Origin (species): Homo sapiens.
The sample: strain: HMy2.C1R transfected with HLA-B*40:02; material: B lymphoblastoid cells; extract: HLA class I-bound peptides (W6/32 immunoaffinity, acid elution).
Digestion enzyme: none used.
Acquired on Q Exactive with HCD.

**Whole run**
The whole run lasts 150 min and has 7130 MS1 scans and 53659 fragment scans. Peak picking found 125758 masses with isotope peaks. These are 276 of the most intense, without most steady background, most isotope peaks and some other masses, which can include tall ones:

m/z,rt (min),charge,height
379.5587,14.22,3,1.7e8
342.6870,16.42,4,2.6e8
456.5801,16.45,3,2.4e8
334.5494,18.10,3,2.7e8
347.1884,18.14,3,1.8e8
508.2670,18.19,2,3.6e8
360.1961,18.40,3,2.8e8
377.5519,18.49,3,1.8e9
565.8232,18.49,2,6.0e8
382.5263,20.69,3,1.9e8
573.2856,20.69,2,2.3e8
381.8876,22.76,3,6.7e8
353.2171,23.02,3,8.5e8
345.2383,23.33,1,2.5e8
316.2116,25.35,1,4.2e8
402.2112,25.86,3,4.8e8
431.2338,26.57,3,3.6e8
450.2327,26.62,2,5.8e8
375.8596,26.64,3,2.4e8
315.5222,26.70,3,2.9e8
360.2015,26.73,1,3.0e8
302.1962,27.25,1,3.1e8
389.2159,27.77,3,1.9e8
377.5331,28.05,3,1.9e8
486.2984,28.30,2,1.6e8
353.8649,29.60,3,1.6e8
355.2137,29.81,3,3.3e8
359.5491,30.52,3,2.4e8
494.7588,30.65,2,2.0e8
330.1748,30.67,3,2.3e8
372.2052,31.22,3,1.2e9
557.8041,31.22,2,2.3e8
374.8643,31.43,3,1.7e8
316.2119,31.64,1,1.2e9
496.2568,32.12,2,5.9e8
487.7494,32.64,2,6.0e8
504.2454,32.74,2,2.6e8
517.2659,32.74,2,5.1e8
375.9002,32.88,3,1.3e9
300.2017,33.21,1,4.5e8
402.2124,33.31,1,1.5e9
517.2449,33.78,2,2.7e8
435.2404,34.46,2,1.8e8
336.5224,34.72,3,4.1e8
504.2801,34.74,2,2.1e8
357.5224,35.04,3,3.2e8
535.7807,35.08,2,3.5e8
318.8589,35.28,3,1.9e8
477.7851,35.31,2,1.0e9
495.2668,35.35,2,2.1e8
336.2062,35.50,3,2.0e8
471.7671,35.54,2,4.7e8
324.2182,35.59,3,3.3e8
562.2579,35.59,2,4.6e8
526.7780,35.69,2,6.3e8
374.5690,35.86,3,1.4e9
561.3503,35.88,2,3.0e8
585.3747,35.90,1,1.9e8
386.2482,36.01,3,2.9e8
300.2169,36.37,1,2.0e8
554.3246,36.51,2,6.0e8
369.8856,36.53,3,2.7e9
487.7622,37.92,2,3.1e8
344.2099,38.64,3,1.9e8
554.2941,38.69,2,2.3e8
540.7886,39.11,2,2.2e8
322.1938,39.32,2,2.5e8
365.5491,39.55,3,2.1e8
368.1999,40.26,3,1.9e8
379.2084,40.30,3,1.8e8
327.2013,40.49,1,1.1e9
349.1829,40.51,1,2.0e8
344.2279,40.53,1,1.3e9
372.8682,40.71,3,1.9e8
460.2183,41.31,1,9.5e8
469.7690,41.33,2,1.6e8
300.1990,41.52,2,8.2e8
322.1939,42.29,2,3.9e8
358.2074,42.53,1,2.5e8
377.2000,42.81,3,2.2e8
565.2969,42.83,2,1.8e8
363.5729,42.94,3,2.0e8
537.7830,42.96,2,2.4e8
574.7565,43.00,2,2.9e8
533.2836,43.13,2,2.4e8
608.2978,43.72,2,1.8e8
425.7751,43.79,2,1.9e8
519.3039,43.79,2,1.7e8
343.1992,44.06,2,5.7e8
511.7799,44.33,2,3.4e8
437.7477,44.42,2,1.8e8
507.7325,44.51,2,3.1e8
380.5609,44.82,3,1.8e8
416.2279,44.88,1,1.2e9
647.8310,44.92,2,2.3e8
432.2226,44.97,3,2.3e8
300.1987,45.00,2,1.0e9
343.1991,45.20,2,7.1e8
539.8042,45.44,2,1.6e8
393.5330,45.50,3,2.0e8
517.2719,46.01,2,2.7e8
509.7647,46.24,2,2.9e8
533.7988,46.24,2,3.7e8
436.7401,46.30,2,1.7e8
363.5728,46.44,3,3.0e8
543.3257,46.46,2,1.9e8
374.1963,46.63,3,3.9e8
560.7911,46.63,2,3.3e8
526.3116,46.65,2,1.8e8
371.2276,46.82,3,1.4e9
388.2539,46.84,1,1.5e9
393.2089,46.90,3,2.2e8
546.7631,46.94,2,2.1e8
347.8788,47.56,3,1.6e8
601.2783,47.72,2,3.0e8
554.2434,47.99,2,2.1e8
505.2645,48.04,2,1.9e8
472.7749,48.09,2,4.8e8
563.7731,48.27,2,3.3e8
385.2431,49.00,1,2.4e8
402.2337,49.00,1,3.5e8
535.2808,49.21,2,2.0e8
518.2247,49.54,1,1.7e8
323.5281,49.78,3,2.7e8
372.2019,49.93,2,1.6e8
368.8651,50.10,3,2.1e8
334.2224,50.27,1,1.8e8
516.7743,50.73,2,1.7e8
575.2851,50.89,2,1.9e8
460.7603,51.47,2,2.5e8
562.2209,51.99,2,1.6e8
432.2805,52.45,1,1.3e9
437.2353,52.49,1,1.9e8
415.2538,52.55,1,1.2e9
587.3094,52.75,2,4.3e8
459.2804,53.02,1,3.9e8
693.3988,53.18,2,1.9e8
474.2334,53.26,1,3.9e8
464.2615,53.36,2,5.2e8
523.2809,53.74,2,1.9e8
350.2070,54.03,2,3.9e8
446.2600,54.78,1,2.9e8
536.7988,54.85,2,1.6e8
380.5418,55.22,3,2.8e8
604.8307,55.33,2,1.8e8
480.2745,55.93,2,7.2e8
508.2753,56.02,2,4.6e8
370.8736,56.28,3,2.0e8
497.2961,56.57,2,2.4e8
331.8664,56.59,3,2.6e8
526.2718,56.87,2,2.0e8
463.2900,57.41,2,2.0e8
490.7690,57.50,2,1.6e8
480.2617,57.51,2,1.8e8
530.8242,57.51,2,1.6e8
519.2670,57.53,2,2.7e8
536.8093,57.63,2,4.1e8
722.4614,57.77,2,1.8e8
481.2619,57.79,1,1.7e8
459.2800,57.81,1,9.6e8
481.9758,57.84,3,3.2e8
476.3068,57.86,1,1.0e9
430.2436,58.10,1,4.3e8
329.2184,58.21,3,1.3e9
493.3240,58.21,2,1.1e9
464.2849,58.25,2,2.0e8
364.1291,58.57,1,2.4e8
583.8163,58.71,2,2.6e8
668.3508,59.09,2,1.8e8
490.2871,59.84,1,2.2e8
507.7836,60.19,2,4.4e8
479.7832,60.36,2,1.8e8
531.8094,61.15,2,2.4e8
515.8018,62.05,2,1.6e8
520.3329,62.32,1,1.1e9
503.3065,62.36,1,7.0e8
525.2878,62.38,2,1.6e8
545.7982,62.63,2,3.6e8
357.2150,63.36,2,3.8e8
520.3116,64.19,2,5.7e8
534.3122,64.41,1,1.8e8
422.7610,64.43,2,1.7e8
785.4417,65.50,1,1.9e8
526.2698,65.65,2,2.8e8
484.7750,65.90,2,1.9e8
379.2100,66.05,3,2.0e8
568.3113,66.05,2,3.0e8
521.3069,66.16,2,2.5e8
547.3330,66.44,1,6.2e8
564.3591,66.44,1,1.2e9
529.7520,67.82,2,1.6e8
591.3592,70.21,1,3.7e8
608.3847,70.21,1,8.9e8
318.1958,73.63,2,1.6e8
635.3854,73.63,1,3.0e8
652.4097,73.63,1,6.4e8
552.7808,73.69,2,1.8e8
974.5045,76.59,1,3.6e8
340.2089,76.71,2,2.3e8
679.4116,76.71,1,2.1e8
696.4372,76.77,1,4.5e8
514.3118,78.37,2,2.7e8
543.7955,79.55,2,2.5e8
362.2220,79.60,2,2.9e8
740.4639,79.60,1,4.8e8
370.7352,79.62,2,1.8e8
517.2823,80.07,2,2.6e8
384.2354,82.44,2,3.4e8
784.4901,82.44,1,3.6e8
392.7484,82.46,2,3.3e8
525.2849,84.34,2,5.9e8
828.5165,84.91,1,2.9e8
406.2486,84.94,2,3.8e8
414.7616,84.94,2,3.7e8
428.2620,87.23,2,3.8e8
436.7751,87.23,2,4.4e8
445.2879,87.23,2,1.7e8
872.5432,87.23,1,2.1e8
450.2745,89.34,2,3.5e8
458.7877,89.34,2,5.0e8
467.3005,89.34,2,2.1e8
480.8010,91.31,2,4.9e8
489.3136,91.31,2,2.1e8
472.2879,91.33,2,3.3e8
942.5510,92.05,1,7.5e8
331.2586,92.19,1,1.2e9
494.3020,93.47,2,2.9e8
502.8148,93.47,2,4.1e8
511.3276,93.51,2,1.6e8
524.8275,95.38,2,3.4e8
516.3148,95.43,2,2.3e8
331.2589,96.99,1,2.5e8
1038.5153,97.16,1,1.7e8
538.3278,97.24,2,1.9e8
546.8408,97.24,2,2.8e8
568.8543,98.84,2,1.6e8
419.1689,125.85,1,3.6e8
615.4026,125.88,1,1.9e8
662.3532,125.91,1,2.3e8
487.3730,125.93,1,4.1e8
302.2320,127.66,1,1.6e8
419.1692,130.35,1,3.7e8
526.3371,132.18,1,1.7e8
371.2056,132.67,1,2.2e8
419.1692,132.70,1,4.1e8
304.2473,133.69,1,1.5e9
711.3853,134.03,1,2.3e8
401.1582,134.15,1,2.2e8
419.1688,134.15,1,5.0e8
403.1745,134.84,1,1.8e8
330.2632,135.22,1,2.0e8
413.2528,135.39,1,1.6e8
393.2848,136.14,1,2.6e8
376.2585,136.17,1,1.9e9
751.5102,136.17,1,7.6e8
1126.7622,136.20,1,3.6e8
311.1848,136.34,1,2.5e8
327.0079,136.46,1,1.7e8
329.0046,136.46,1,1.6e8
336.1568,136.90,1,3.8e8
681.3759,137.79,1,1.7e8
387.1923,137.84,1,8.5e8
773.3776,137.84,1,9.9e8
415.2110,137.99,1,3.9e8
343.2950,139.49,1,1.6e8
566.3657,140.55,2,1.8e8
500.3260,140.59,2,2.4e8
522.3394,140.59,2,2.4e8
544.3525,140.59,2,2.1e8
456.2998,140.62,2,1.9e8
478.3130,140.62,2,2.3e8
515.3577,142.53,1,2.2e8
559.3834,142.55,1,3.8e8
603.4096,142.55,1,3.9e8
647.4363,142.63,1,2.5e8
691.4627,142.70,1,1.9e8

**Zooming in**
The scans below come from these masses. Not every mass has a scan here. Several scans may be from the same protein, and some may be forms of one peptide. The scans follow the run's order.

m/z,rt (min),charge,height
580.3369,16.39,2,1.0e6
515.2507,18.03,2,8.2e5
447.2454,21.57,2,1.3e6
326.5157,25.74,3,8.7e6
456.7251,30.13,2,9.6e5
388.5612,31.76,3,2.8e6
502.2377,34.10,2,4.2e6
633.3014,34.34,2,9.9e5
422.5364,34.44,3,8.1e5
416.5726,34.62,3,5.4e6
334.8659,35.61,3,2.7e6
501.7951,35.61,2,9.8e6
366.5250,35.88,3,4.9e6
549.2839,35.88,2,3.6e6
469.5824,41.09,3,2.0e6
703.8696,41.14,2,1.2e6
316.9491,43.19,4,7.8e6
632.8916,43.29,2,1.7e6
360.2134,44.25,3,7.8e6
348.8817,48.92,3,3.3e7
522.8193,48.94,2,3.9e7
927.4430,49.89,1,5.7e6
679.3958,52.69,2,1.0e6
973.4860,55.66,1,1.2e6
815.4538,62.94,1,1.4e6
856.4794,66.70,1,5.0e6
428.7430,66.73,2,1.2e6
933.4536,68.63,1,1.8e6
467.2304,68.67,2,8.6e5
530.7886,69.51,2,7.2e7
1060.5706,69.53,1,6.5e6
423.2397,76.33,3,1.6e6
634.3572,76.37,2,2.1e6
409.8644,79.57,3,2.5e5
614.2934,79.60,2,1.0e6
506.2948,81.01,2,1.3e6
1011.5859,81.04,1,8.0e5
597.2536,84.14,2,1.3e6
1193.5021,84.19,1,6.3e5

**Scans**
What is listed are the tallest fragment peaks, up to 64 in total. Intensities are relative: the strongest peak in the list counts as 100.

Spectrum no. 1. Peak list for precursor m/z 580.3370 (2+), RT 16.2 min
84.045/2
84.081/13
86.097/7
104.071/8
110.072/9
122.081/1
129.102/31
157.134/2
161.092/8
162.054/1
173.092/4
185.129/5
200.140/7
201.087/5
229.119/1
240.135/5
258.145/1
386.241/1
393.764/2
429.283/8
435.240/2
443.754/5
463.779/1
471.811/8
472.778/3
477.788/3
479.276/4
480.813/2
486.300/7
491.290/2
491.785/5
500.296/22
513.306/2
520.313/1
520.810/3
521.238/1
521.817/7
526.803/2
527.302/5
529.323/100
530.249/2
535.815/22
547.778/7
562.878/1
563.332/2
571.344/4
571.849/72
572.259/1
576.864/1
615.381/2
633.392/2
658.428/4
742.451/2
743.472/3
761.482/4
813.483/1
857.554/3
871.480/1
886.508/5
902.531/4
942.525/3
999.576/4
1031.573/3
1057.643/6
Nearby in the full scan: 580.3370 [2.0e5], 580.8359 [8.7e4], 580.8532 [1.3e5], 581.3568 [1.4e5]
Ions assigned: y2 (161.092); y9 (902.531); y10 (1031.573); b2 (258.145); b3 (386.241); b8 (886.508); b8(2+) (443.754); b9 (999.576); b9(2+) (500.296); b10(2+) (535.815); b2-H2O (240.135); b8-NH3(2+) (435.240); b9-H2O(2+) (491.290); b9-NH3(2+) (491.785); b10-NH3(2+) (527.302); immonium E-H2O (84.045); immonium K-NH3 (84.081); immonium L/I (86.097)
Suggested sequence: KEKAKETALAA
Estimated probability: 0.99
Also possible: n/a
Protein: PRELI domain-containing protein 1, mitochondrial (PRELID1, Q9Y255)

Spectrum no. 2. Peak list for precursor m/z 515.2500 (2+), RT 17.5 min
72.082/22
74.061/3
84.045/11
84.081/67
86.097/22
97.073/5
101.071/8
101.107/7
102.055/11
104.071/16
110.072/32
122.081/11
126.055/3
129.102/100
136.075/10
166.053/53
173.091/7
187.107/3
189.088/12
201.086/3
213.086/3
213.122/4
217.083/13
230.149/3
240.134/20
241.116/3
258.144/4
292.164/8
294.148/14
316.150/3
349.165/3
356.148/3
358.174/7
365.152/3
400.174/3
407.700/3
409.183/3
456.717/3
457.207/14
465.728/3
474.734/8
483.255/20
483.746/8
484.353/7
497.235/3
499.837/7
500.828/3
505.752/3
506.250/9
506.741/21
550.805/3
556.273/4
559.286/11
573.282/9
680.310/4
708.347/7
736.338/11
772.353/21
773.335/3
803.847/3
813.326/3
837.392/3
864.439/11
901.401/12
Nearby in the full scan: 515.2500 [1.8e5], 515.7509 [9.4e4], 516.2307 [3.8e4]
Ions assigned: y1 (166.053); y2 (294.148); y3 (457.207); y4 (556.273); y6 (772.353); y7 (901.401); b2 (258.144); b5 (573.282); b6 (736.338); b7 (864.439); y7-CH4SO (837.392); b2-H2O (240.134); b2-NH3 (241.116); a1 (101.107); a2 (230.149); precursor-H2O(2+) (506.250); precursor-NH3(2+) (506.741); int(SEV) (316.150); immonium V (72.082); immonium E-H2O (84.045); immonium K-NH3 (84.081); immonium E (102.055); immonium Y (136.075)
Suggested sequence: KESEVYKM(ox)
Estimated probability: 0.99
Also possible: n/a
Protein: PDZ and LIM domain protein 1 (PDLIM1, O00151)

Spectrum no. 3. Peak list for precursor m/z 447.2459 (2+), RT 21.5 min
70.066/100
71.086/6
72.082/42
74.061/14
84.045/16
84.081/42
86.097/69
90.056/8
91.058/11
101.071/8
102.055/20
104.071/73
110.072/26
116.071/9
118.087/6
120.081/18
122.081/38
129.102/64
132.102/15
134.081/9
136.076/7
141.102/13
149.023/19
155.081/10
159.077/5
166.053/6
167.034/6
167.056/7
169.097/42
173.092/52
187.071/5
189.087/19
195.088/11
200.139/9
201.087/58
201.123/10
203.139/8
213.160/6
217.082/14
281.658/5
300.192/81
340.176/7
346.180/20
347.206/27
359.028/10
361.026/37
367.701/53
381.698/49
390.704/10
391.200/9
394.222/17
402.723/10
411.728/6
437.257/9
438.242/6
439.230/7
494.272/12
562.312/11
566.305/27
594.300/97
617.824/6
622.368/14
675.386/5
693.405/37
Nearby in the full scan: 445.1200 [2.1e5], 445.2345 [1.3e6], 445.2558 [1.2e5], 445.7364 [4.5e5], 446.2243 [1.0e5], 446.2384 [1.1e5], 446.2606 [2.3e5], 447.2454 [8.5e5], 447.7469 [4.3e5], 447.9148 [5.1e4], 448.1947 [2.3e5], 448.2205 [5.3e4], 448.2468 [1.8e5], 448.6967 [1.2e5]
Ions assigned: y1 (132.102); y2 (203.139); y3 (300.192); y5 (494.272); y6 (622.368); y7 (693.405); y7(2+) (347.206); y8(2+) (411.728); b2 (201.087); b6 (594.300); b7(2+) (346.180); b8(2+) (381.698); y8-H2O(2+) (402.723); b5-H2O (439.230); a2 (173.092); a6 (566.305); precursor-H2O(2+) (438.242); int(PA-CO) (141.102); int(PA) (169.097); int(GH) (195.088); int(AK) (200.139); int(AKGH) (394.222); immonium P (70.066); immonium E-H2O (84.045); immonium K-NH3 (84.081); immonium L/I (86.097); immonium E (102.055); immonium H (110.072)
Suggested sequence: AEAKGHPAL
Estimated probability: 0.99
Also possible: n/a
Protein: Intraflagellar transport protein 172 homolog (IFT172, Q9UG01)

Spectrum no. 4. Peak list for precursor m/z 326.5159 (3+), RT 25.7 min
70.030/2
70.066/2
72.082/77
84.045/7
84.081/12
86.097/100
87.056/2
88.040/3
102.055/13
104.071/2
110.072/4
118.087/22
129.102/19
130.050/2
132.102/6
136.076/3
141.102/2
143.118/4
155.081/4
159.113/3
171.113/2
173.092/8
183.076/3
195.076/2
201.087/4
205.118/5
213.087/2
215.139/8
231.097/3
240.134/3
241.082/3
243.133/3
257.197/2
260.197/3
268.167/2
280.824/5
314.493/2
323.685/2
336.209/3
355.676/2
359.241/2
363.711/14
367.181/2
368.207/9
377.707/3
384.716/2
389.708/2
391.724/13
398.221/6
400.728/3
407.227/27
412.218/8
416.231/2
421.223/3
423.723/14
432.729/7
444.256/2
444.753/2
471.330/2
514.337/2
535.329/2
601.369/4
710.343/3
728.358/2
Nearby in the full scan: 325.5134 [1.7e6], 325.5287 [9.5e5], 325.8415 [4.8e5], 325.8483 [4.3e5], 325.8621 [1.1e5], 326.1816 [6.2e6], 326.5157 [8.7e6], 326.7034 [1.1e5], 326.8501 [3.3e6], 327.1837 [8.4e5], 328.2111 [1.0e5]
Ions assigned: y1 (132.102); y2 (260.197); y4 (535.329); y4(2+) (268.167); y6(2+) (368.207); y7(2+) (432.729); b2 (243.133); b7(2+) (423.723); y4-CH4SO (471.330); y5-H2O(2+) (323.685); y6-CH4SO(2+) (336.209); y7-CH4SO(2+) (400.728); a2 (215.139); immonium E-H2O (84.045); immonium K-NH3 (84.081); immonium L/I (86.097); immonium E (102.055)
Suggested sequence: LEAEM(ox)KKL
Estimated probability: 0.99
Also possible: n/a
Protein: Structural maintenance of chromosomes protein 2 (SMC2, O95347)

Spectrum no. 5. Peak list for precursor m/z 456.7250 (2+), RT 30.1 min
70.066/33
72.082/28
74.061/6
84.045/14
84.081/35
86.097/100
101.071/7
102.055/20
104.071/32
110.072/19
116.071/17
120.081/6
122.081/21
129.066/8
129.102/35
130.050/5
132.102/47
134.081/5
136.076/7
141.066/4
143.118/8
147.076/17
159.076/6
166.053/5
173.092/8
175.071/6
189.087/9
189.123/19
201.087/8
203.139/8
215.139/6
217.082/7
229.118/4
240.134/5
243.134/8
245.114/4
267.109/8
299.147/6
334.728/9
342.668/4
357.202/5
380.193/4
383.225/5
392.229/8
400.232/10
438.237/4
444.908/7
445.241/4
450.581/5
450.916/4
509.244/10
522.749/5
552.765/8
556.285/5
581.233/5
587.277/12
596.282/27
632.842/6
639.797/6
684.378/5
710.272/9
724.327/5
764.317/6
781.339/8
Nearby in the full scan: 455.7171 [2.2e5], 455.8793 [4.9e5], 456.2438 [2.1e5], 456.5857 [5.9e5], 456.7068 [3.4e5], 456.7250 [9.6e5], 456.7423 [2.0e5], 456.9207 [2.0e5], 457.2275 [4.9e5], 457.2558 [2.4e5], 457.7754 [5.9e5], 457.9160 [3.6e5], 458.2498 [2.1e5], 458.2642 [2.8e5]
Ions assigned: y1 (132.102); y2 (189.123); b2 (243.134); b3 (380.193); b6 (724.327); b7-NH3 (764.317); a2 (215.139); immonium E-H2O (84.045); immonium L/I (86.097); immonium Q (101.071); immonium E (102.055); immonium H (110.072)
Suggested sequence: LEHESQGL
Estimated probability: 0.70
Also possible: n/a
Protein: Protein Daple (CCDC88C, Q9P219), if the peptide is right

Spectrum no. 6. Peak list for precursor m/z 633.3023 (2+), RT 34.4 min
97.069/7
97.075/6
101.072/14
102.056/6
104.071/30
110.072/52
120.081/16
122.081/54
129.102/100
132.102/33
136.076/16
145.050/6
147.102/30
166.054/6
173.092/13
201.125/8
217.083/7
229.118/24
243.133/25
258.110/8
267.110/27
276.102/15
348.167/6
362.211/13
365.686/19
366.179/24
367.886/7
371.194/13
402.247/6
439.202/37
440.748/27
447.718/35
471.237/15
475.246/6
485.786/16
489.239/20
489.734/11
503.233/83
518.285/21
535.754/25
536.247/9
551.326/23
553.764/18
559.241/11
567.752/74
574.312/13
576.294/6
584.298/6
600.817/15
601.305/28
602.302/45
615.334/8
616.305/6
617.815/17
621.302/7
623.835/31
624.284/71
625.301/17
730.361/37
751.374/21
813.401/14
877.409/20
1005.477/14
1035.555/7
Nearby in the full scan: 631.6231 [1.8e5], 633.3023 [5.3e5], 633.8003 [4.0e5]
Ions assigned: y1 (132.102); y4 (536.247); b2 (267.110); b3 (366.179); b4 (503.233); b5 (602.302); b6 (730.361); b6(2+) (365.686); b7 (877.409); b7(2+) (439.202); b8 (1005.477); b9(2+) (567.752); y2-H2O (243.133); y3-H2O (371.194); b3-H2O (348.167); b5-H2O (584.298); b7-CH4SO (813.401); b9-NH3(2+) (559.241); a4 (475.246); a5 (574.312); precursor-CH4SO(2+) (601.305); precursor-H2O(2+) (624.284); int(EV-CO) (201.125); int(EV) (229.118); int(QE) (258.110); int(QM(ox)) (276.102); immonium Q (101.072); immonium E (102.056); immonium H (110.072)
Suggested sequence: HEVHVQM(ox)QEL
Estimated probability: 0.99
Also possible: n/a
Protein: Transcription factor E4F1 (E4F1, Q66K89)

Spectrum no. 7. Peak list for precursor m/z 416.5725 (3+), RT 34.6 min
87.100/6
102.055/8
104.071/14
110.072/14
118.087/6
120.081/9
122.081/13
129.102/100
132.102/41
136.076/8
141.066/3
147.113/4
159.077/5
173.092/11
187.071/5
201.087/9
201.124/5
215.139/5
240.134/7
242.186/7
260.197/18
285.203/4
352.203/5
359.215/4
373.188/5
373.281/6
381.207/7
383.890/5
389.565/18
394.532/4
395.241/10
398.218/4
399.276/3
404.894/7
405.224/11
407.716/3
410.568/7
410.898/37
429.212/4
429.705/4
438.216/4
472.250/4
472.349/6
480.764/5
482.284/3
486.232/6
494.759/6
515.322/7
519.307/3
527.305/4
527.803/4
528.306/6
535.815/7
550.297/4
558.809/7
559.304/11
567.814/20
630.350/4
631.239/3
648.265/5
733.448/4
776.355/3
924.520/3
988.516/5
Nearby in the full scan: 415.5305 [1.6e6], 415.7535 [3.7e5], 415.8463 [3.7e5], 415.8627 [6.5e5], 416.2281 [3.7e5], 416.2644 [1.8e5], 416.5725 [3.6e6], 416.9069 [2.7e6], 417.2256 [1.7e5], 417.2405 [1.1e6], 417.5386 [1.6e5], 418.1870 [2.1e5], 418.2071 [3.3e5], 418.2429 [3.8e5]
Ions assigned: y1 (132.102); y2 (260.197); y3 (373.281); y4 (472.349); b5 (648.265); b6 (776.355); b7(2+) (438.216); b8 (988.516); b8(2+) (494.759); b9(2+) (558.809); y2-H2O (242.186); b2-H2O (240.134); b5-NH3 (631.239); b7-H2O(2+) (429.212); b7-NH3(2+) (429.705); b8-CH4SO (924.520); b9-NH3(2+) (550.297); precursor-CH4SO(3+) (395.241); precursor-H2O(3+) (410.568); precursor-NH3(3+) (410.898); immonium E (102.055)
Suggested sequence: KEM(ox)QDKVIKL
Estimated probability: 0.99
Also possible: n/a
Protein: Structural maintenance of chromosomes protein 2 (SMC2, O95347)

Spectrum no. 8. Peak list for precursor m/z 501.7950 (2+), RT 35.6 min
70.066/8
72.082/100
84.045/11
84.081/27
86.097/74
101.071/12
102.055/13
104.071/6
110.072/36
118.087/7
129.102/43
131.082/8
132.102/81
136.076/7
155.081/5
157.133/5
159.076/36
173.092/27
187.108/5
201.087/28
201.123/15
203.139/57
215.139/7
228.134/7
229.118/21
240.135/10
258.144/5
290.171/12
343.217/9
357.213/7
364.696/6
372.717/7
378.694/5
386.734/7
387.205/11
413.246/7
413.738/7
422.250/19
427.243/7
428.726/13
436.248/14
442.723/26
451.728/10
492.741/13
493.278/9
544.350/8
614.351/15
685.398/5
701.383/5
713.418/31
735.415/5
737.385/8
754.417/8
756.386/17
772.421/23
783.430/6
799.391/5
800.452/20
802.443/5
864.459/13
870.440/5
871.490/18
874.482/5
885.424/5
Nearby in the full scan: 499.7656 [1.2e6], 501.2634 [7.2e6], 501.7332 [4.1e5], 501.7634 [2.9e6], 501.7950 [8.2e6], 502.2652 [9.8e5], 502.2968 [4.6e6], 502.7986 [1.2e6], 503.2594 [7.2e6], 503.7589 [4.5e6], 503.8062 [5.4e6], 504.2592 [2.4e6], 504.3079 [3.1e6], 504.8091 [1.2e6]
Ions assigned: y1 (132.102); y2 (203.139); y3 (290.171); y8 (874.482); b2 (258.144); b5 (614.351); b6 (713.418); b6(2+) (357.213); b7 (800.452); b8 (871.490); b8(2+) (436.248); b2-H2O (240.135); b7-NH3 (783.430); b8-H2O(2+) (427.243); precursor-NH3(2+) (493.278); int(SA-CO) (131.082); int(SA) (159.076); int(VS) (187.108); int(EV-CO) (201.123); int(EV) (229.118); immonium V (72.082); immonium E-H2O (84.045); immonium K-NH3 (84.081); immonium L/I (86.097); immonium E (102.055)
Suggested sequence: KEKEVVSAL
Estimated probability: 0.99
Also possible: n/a
Protein: Rap guanine nucleotide exchange factor 1 (RAPGEF1, Q13905)

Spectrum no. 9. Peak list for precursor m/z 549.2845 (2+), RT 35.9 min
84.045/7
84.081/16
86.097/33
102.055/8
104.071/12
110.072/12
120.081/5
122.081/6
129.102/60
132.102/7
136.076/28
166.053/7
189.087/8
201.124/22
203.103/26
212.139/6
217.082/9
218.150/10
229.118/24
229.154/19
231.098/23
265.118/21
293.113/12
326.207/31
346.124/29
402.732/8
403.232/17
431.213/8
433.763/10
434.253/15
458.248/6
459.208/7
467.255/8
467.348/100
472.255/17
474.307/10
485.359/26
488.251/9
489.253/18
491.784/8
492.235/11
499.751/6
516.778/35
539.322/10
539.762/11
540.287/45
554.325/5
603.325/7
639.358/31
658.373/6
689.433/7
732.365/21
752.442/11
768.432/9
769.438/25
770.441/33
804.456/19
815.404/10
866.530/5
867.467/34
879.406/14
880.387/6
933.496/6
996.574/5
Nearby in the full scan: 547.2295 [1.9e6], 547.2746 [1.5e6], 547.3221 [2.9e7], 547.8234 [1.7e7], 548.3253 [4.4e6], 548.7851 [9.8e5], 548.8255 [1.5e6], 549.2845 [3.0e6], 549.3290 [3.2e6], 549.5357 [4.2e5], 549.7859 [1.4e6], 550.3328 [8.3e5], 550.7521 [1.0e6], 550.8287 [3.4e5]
Ions assigned: y3 (403.232); y4 (540.287); y5 (639.358); y6 (752.442); y7 (867.467); b2 (231.098); b3 (346.124); b4 (459.208); y2-H2O (229.118); a2 (203.103); a4 (431.213); immonium E-H2O (84.045); immonium L/I (86.097); immonium E (102.055); immonium H (110.072)
Suggested sequence: TEDIVHREV
Estimated probability: 0.99
Also possible: n/a
Protein: PRELI domain-containing protein 1, mitochondrial (PRELID1, Q9Y255)

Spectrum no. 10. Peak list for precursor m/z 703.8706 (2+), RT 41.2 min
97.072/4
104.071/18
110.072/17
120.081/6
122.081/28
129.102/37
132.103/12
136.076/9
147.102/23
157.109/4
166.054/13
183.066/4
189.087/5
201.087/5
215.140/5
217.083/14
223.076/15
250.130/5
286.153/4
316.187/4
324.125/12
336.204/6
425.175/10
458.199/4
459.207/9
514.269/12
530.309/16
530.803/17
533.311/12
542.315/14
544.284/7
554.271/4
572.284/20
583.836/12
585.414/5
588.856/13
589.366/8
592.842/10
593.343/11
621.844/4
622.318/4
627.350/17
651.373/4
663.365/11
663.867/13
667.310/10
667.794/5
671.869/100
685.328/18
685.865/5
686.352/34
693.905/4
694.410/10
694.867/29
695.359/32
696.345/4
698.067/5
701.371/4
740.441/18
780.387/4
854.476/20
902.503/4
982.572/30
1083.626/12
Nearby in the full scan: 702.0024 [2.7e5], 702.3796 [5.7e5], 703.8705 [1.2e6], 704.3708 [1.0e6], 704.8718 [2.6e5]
Ions assigned: y1 (166.054); y2 (223.076); y3 (324.125); y4 (425.175); y6 (667.310); y7 (780.387); b2 (286.153); b4 (514.269); b5 (627.350); b6 (740.441); b7 (854.476); b8 (982.572); b9 (1083.626); b9(2+) (542.315); b10(2+) (592.842); b9-H2O(2+) (533.311); b10-H2O(2+) (583.836); precursor-H2O(2+) (694.867); precursor-NH3(2+) (695.359); b10(2+) iso1 (593.343)
Suggested sequence: REVEILNKTTGM(ox)
Estimated probability: 0.99
Also possible: n/a
Protein: Rap guanine nucleotide exchange factor 1 (RAPGEF1, Q13905)

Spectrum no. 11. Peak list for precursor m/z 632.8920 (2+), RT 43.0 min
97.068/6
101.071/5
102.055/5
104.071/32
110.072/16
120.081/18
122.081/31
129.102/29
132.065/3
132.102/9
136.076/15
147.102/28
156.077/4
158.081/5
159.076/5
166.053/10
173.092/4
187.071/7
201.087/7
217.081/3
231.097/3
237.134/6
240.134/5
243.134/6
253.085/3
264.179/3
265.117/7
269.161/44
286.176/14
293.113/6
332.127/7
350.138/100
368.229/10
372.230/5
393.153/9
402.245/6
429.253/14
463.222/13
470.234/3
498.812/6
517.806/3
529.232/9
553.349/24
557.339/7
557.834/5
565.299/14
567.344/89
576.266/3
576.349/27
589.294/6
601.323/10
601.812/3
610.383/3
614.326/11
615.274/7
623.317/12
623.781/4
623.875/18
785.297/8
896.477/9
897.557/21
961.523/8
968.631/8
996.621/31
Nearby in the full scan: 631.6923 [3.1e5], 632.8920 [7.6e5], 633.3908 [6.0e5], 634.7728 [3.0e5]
Ions assigned: y1 (132.102); y2 (269.161); y3 (368.229); b7 (897.557); b8 (996.621); b8(2+) (498.812); b9(2+) (567.344); a8 (968.631); immonium E (102.055); immonium H (110.072)
Suggested sequence: REKKILEVHI
Estimated probability: 0.85
Also possible: n/a
Protein: DnaJ homolog subfamily A member 1 (DNAJA1, P31689)

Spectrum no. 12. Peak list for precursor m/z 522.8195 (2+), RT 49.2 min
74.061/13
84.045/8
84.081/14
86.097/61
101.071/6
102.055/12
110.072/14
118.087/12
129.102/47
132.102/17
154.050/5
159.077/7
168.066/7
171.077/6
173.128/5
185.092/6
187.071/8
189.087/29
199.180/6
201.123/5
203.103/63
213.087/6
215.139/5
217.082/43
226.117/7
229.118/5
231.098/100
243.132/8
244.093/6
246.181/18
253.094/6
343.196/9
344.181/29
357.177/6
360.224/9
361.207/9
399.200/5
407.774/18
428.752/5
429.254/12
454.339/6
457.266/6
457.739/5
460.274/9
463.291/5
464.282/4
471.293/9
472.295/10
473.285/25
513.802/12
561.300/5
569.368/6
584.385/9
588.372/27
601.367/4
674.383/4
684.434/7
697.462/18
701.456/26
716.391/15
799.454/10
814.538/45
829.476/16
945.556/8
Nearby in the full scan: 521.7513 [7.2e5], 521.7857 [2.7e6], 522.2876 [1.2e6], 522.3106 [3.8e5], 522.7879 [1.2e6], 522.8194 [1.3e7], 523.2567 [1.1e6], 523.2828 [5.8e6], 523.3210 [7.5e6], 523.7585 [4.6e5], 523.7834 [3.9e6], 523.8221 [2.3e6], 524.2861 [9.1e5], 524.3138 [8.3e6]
Ions assigned: y1 (118.087); y2 (246.181); y3 (361.207); y4 (460.274); y5 (588.372); y6 (701.456); y7 (814.538); y7(2+) (407.774); y8(2+) (472.295); b2 (231.098); b3 (344.181); b4 (457.266); b6 (684.434); b7 (799.454); b8(2+) (464.282); y3-H2O (343.196); y8-H2O(2+) (463.291); b2-H2O (213.087); a1 (74.061); a2 (203.103); int(EL-CO) (215.139); int(EL) (243.132); int(LIKV) (454.339); int(KVDK) (471.293); immonium E-H2O (84.045); immonium K-NH3 (84.081); immonium L/I (86.097); immonium E (102.055)
Suggested sequence: TELIKVDKV
Estimated probability: 0.99
Also possible: n/a
Protein: Transcription initiation factor IIA subunit 2 (GTF2A2, P52657)

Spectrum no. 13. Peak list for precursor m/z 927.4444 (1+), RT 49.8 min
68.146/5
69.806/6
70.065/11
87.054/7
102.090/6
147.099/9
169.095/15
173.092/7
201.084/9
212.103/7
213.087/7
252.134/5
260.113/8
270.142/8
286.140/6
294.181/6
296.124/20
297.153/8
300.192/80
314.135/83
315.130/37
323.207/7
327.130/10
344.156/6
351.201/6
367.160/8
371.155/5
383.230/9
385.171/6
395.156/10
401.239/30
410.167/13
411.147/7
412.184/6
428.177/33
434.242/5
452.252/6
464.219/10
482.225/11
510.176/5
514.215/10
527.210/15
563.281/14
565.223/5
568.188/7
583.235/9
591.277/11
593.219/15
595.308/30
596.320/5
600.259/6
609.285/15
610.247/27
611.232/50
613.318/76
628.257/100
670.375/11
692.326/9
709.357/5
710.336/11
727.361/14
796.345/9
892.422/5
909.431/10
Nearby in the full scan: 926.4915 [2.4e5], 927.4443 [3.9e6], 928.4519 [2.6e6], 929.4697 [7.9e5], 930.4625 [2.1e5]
Ions assigned: y3 (300.192); y4 (401.239); y6 (613.318); y7 (727.361); b2 (201.084); b3 (315.130); b4 (412.184); b5 (527.210); b6 (628.257); b8 (796.345); y4-H2O (383.230); y6-H2O (595.308); y7-H2O (709.357); y7-NH3 (710.336); b4-NH3 (395.156); b6-H2O (610.247); b6-NH3 (611.232); a2 (173.092); a6 (600.259); precursor-H2O (909.431); int(NP) (212.103); int(PD) (213.087); int(PDT-H2O) (296.124); int(PDT) (314.135); int(NPD) (327.130); int(DTPA) (385.171); int(NPDT) (428.177); int(PDTPA) (482.225); immonium P (70.065); immonium N (87.054)
Suggested sequence: AENPDTPAL
Estimated probability: 0.99
Also possible: n/a
Protein: Protein Daple (CCDC88C, Q9P219)

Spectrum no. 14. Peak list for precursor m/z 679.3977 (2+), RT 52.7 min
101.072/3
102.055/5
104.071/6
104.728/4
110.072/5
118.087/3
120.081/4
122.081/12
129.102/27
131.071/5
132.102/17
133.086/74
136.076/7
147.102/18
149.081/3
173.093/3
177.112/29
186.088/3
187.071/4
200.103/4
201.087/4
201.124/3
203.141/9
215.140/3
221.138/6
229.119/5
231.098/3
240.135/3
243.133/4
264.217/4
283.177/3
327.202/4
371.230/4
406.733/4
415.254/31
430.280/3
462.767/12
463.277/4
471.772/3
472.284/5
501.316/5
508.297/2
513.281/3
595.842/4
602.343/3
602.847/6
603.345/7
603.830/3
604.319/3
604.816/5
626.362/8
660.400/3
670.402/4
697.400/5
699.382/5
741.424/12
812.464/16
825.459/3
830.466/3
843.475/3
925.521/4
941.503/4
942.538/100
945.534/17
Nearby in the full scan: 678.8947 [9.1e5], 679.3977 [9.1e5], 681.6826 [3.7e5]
Ions assigned: no ion series assigned
Suggested sequence: unidentified

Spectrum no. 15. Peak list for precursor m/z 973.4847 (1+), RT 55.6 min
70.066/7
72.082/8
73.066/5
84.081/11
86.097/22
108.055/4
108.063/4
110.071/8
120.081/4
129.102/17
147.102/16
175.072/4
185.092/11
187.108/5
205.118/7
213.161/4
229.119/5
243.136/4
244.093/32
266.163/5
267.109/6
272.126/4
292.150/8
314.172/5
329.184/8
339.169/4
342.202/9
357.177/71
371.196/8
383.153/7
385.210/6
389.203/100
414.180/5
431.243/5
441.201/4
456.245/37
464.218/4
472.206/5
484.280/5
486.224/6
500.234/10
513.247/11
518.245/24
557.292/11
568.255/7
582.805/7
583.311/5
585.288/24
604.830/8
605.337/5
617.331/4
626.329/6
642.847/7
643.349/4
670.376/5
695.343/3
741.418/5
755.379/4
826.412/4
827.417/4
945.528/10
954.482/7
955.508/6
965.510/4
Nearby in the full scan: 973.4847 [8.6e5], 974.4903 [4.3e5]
Ions assigned: y2 (205.118); y3 (292.150); y4 (389.203); y5 (518.245); b2 (244.093); b3 (357.177); b4 (456.245); b5 (585.288); y2-H2O (187.108); y4-H2O (371.196); y5-H2O (500.234); a3 (329.184); a5 (557.292); int(SS) (175.072); int(PS) (185.092); int(LV) (213.161); int(VE) (229.119); int(PSS) (272.126); int(ELV) (342.202); immonium P (70.066); immonium V (72.082); immonium L/I (86.097)
Suggested sequence: NELVEPSSV
Estimated probability: 0.99
Also possible: n/a
Protein: E3 ubiquitin-protein ligase RNF6 (RNF6, Q9Y252)

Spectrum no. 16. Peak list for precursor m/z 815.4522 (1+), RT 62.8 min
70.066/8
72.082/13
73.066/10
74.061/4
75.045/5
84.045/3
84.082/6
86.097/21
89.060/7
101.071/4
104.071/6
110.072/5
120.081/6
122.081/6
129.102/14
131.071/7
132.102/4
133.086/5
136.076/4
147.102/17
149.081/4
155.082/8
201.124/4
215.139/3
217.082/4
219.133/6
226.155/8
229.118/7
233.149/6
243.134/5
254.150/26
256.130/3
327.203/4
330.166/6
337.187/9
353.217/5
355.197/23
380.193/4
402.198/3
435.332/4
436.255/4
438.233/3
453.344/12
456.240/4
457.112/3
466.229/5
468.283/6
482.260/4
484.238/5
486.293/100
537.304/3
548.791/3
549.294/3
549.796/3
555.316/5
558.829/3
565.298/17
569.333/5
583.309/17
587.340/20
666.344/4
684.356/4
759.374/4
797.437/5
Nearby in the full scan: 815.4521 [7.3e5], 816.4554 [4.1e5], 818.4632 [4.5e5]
Ions assigned: y1 (132.102); y2 (233.149); y5 (486.293); y6 (587.340); b2 (229.118); b3 (330.166); b5 (484.238); b6 (583.309); b7 (684.356); y2-H2O (215.139); y5-H2O (468.283); y6-H2O (569.333); b5-H2O (466.229); b6-H2O (565.298); b7-H2O (666.344); a2 (201.124); a6 (555.316); precursor-H2O (797.437); int(PG) (155.082); int(PGV) (254.150); int(TPG) (256.130); int(TPGV) (355.197); immonium P (70.066); immonium V (72.082); immonium T (74.061); immonium E-H2O (84.045); immonium L/I (86.097)
Suggested sequence: VETPGVTI
Estimated probability: 0.99
Also possible: n/a
Protein: PAN2-PAN3 deadenylation complex catalytic subunit PAN2 (PAN2, Q504Q3)

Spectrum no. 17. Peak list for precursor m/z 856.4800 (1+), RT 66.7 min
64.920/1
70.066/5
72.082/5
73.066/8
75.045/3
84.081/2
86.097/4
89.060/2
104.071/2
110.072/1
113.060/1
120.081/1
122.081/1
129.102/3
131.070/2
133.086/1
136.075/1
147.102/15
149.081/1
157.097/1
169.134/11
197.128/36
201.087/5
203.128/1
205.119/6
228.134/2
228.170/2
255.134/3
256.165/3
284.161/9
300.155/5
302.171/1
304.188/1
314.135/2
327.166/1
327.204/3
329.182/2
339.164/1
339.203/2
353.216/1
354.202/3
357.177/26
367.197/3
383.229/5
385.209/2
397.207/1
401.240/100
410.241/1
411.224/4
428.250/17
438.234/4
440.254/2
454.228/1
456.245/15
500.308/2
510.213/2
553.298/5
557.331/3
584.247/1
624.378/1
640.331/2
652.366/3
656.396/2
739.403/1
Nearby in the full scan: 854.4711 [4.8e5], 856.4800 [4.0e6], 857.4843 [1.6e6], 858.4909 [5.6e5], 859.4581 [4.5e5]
Ions assigned: y2 (205.119); y3 (304.188); y4 (401.240); y5 (500.308); y6 (557.331); y7 (656.396); b2 (201.087); b3 (300.155); b4 (357.177); b5 (456.245); b6 (553.298); b7 (652.366); b8 (739.403); y4-H2O (383.229); b4-H2O (339.164); b5-H2O (438.234); a4 (329.182); a5 (428.250); int(VG-CO) (129.102); int(VG) (157.097); int(VP-CO) (169.134); int(VP) (197.128); int(VGV) (256.165); int(PVS) (284.161); int(VGVP) (353.216); int(EVGV) (385.209); immonium P (70.066); immonium V (72.082)
Suggested sequence: AEVGVPVSV
Estimated probability: 0.99
Also possible: n/a
Protein: PAN2-PAN3 deadenylation complex catalytic subunit PAN2 (PAN2, Q504Q3)

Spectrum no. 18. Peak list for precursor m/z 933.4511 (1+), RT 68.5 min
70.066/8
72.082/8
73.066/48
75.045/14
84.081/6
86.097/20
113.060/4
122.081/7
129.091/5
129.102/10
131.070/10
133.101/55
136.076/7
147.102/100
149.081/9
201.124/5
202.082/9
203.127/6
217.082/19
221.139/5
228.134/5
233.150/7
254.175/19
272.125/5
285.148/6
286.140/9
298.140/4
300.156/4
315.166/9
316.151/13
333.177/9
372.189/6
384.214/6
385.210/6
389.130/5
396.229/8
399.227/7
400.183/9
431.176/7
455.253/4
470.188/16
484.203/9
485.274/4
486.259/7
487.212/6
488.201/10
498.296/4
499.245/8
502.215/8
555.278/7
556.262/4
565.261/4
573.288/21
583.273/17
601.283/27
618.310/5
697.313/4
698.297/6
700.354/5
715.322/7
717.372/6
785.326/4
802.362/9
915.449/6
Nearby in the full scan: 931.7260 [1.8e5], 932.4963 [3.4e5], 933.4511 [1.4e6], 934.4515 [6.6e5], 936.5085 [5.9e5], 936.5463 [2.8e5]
Ions assigned: y3 (333.177); y6 (618.310); y7 (717.372); b2 (217.082); b3 (316.151); b4 (431.176); b5 (488.201); b6 (601.283); b7 (715.322); b8 (802.362); y2-H2O (201.124); y3-H2O (315.166); y5-H2O (485.274); y5-NH3 (486.259); y7-NH3 (700.354); b5-H2O (470.188); b6-H2O (583.273); b7-H2O (697.313); b7-NH3 (698.297); b8-NH3 (785.326); a6 (573.288); precursor-H2O (915.449); int(VDG) (272.125); int(DGL) (286.140); int(GLNS) (372.189); int(VDGL) (385.210); int(DGLN) (400.183); immonium V (72.082); immonium L/I (86.097)
Suggested sequence: SEVDGLNSL
Estimated probability: 0.99
Also possible: n/a
Protein: E3 ubiquitin-protein ligase MYCBP2 (MYCBP2, O75592)

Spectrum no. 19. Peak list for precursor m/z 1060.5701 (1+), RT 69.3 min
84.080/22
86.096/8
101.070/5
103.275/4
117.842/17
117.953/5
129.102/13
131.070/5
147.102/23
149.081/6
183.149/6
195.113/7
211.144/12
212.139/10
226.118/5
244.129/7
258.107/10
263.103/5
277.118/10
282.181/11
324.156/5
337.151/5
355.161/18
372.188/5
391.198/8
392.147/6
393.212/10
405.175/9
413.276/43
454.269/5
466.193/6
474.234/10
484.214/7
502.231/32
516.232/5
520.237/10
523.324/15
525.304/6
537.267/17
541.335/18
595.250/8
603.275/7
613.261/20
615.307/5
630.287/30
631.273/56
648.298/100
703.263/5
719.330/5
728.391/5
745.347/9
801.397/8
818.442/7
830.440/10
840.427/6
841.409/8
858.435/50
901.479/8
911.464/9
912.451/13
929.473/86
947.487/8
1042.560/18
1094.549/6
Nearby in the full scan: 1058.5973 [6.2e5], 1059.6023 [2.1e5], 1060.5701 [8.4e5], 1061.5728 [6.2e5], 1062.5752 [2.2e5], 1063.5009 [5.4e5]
Ions assigned: y4 (413.276); y5 (541.335); b2 (244.129); b3 (391.198); b4 (520.237); b5 (648.298); b6 (745.347); b7 (858.435); b8 (929.473); b4-H2O (502.231); b5-H2O (630.287); b5-NH3 (631.273); b7-H2O (840.427); b7-NH3 (841.409); b8-H2O (911.464); b8-NH3 (912.451); a7 (830.440); a8 (901.479); precursor-H2O (1042.560); int(PL-CO) (183.149); int(PL) (211.144); int(QP) (226.118); int(EQ) (258.107); int(DF) (263.103); int(FE) (277.118); int(PLA) (282.181); int(EQP-H2O) (337.151); int(EQP) (355.161); int(DFE) (392.147); int(FEQ) (405.175); immonium K-NH3 (84.080); immonium L/I (86.096); immonium Q (101.070)
Suggested sequence: KDFEQPLAI
Estimated probability: 0.99
Also possible: n/a
Protein: PDZ and LIM domain protein 1 (PDLIM1, O00151)

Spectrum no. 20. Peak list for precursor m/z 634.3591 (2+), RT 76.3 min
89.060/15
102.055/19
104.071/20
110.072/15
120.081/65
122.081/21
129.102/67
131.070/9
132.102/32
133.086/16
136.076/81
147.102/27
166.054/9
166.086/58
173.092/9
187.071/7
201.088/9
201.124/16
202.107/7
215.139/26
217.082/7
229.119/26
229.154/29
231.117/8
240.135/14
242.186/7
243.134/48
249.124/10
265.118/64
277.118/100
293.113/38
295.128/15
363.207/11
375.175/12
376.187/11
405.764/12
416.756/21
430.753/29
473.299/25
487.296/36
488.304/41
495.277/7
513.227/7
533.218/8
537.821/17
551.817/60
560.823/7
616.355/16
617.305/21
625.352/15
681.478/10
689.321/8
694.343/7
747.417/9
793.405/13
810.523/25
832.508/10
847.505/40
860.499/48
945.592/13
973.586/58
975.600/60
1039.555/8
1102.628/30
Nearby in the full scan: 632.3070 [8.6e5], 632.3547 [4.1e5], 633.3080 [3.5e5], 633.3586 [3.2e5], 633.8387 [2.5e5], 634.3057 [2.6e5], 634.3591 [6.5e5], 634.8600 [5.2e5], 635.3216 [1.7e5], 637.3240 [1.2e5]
Ions assigned: y1 (166.086); y2 (295.128); y7 (847.505); y8 (975.600); y8(2+) (488.304); b2 (293.113); b6 (747.417); b7 (860.499); b7(2+) (430.753); b8 (973.586); b8(2+) (487.296); b9 (1102.628); b9(2+) (551.817); y2-H2O (277.118); b5-NH3 (617.305); a2 (265.118); a7 (832.508); a8 (945.592); precursor-H2O(2+) (625.352); int(IE-CO) (215.139); int(IE) (243.134); immonium E (102.055); immonium F (120.081); immonium Y (136.076)
Suggested sequence: YEKGRLIIEF
Estimated probability: 0.99
Also possible: n/a
Protein: DnaJ homolog subfamily A member 1 (DNAJA1, P31689)

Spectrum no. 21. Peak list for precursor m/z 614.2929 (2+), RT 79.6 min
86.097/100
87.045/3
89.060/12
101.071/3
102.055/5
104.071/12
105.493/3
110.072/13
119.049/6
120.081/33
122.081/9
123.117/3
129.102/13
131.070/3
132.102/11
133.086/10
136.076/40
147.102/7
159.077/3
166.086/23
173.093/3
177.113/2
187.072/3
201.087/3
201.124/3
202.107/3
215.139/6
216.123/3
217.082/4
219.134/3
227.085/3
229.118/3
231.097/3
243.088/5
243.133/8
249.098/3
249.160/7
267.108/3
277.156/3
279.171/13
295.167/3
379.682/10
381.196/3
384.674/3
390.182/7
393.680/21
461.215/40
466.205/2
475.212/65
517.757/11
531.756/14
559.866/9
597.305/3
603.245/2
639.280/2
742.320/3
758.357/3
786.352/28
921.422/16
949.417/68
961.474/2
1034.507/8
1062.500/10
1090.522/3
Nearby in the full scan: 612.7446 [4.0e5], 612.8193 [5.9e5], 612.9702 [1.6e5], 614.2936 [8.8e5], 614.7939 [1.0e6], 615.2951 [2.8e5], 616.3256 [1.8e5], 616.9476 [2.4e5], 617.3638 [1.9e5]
Ions assigned: y1 (166.086); y2 (279.171); y7 (961.474); y8 (1090.522); b2 (267.108); b5 (639.280); b6 (786.352); b6(2+) (393.680); b7 (949.417); b7(2+) (475.212); b8 (1062.500); b8(2+) (531.756); b2-H2O (249.098); b6-H2O(2+) (384.674); b7-H2O(2+) (466.205); a6 (758.357); a7 (921.422); a8 (1034.507); int(DT) (217.082); int(YI-CO) (249.160); int(YI) (277.156); immonium L/I (86.097); immonium E (102.055); immonium H (110.072); immonium F (120.081); immonium Y (136.076)
Suggested sequence: HERDTFYIF
Estimated probability: 0.99
Also possible: n/a
Protein: Transmembrane 9 superfamily member 2 (TM9SF2, Q99805)

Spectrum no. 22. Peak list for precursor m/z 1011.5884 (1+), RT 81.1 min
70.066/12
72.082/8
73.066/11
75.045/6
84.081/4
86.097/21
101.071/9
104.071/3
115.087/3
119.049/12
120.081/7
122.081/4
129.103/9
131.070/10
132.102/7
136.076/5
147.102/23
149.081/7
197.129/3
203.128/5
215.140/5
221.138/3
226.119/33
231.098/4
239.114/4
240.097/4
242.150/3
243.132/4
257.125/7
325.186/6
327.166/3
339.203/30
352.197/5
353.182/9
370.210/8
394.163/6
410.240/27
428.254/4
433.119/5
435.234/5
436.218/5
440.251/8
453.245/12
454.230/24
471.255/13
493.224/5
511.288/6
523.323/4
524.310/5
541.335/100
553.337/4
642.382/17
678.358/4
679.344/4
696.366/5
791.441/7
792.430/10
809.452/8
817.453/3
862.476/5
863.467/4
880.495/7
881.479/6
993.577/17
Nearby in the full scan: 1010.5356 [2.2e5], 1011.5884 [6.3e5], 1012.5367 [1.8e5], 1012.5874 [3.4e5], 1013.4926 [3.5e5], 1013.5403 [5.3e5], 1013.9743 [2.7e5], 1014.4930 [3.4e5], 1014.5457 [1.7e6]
Ions assigned: y1 (132.102); y5 (541.335); y6 (642.382); b2 (257.125); b3 (370.210); b4 (471.255); b6 (696.366); b7 (809.452); b8 (880.495); y5-NH3 (524.310); b4-H2O (453.245); b4-NH3 (454.230); b6-H2O (678.358); b6-NH3 (679.344); b7-H2O (791.441); b7-NH3 (792.430); b8-H2O (862.476); b8-NH3 (863.467); a1 (101.071); precursor-H2O (993.577); int(IT-H2O) (197.129); int(IT) (215.140); int(PQ) (226.119); int(QI) (242.150); int(TPQ) (327.166); int(PQL) (339.203); int(PQLA) (410.240); int(QITP) (440.251); immonium P (70.066); immonium L/I (86.097)
Suggested sequence: QQITPQLAL
Estimated probability: 0.99
Also possible: n/a
Protein: Transcription initiation factor IIA subunit 2 (GTF2A2, P52657)

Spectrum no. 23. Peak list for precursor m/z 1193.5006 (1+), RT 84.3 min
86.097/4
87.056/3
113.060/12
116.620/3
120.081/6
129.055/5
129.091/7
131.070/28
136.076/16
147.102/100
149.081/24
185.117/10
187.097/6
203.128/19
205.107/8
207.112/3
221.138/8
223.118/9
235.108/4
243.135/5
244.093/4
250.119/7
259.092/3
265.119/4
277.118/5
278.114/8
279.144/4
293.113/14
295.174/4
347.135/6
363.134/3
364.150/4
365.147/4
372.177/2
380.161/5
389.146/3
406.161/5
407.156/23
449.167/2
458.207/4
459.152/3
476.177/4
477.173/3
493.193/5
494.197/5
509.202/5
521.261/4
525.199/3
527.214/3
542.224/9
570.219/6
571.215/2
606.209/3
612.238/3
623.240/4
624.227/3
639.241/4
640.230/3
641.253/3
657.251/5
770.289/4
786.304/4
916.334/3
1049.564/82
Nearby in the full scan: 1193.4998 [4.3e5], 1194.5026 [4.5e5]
Ions assigned: b2 (293.113); b3 (407.156); b4 (570.219); b5 (657.251); y2-H2O (243.135); y3-H2O (372.177); b5-H2O (639.241); b5-NH3 (640.230); b6-H2O (786.304); b7-NH3 (916.334); a2 (265.119); a4 (542.224); immonium L/I (86.097); immonium N (87.056); immonium F (120.081); immonium Y (136.076)
Suggested sequence: YENYSFEEL
Estimated probability: 0.99
Also possible: n/a
Protein: E3 ubiquitin-protein ligase MYCBP2 (MYCBP2, O75592)

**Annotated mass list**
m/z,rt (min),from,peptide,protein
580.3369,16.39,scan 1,KEKAKETALAA,PRELID1
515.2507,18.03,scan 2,KESEVYKM(ox),PDLIM1
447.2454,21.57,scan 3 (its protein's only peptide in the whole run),AEAKGHPAL,IFT172 (rests on one peptide)
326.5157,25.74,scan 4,LEAEM(ox)KKL,SMC2
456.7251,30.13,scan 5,LEHESQGL (uncertain),"CCDC88C, if the peptide is right"
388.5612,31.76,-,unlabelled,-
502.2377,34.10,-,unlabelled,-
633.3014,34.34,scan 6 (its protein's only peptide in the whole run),HEVHVQM(ox)QEL,E4F1 (rests on one peptide)
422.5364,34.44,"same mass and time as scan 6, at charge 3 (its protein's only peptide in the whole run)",HEVHVQM(ox)QEL,E4F1 (rests on one peptide)
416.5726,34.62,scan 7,KEM(ox)QDKVIKL,SMC2
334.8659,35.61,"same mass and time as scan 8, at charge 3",KEKEVVSAL,RAPGEF1
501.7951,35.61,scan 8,KEKEVVSAL,RAPGEF1
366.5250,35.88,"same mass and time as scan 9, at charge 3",TEDIVHREV,PRELID1
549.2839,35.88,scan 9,TEDIVHREV,PRELID1
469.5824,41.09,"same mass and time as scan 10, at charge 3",REVEILNKTTGM(ox),RAPGEF1
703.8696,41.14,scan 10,REVEILNKTTGM(ox),RAPGEF1
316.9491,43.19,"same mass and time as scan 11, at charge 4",REKKILEVHI,DNAJA1
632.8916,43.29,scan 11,REKKILEVHI,DNAJA1
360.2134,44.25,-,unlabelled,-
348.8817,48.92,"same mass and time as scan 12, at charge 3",TELIKVDKV,GTF2A2
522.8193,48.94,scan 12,TELIKVDKV,GTF2A2
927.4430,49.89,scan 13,AENPDTPAL,CCDC88C
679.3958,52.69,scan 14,unlabelled,-
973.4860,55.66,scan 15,NELVEPSSV,RNF6
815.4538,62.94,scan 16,VETPGVTI,PAN2
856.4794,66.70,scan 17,AEVGVPVSV,PAN2
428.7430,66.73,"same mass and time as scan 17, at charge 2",AEVGVPVSV,PAN2
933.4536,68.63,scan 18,SEVDGLNSL,MYCBP2
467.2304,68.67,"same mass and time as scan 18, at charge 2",SEVDGLNSL,MYCBP2
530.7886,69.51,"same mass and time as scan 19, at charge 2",KDFEQPLAI,PDLIM1
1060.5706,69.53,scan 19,KDFEQPLAI,PDLIM1
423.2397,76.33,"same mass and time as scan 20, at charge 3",YEKGRLIIEF,DNAJA1
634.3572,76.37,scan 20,YEKGRLIIEF,DNAJA1
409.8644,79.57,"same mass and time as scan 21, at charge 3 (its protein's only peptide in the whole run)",HERDTFYIF,TM9SF2 (rests on one peptide)
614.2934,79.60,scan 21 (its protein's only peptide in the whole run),HERDTFYIF,TM9SF2 (rests on one peptide)
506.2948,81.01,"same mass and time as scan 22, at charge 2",QQITPQLAL,GTF2A2
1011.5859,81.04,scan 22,QQITPQLAL,GTF2A2
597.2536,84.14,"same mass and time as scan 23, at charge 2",YENYSFEEL,MYCBP2
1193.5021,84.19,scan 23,YENYSFEEL,MYCBP2

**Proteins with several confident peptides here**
- Scans 1 and 9: 2 peptides of PRELI domain-containing protein 1, mitochondrial (PRELID1, Q9Y255). These scans cover residues 36-44 and 186-196 of its 219 residues.
- Scans 2 and 19: 2 peptides of PDZ and LIM domain protein 1 (PDLIM1, O00151). These scans cover residues 22-30 and 192-199 of its 329 residues.
- Scans 4 and 7: 2 peptides of Structural maintenance of chromosomes protein 2 (SMC2, O95347). These scans cover residues 254-263 and 461-468 of its 1197 residues.
- Scans 8 and 10: 2 peptides of Rap guanine nucleotide exchange factor 1 (RAPGEF1, Q13905). These scans cover residues 96-104 and 239-250 of its 1077 residues.
- Scans 11 and 20: 2 peptides of DnaJ homolog subfamily A member 1 (DNAJA1, P31689). These scans cover residues 203-212 and 315-324 of its 397 residues.
- Scans 12 and 22: 2 peptides of Transcription initiation factor IIA subunit 2 (GTF2A2, P52657). These scans cover residues 26-34 and 85-93 of its 109 residues.
- Scans 16 and 17: 2 peptides of PAN2-PAN3 deadenylation complex catalytic subunit PAN2 (PAN2, Q504Q3). These scans cover residues 70-78 and 194-201 of its 1202 residues.
- Scans 18 and 23: 2 peptides of E3 ubiquitin-protein ligase MYCBP2 (MYCBP2, O75592). These scans cover residues 1710-1718 and 2379-2387 of its 4678 residues.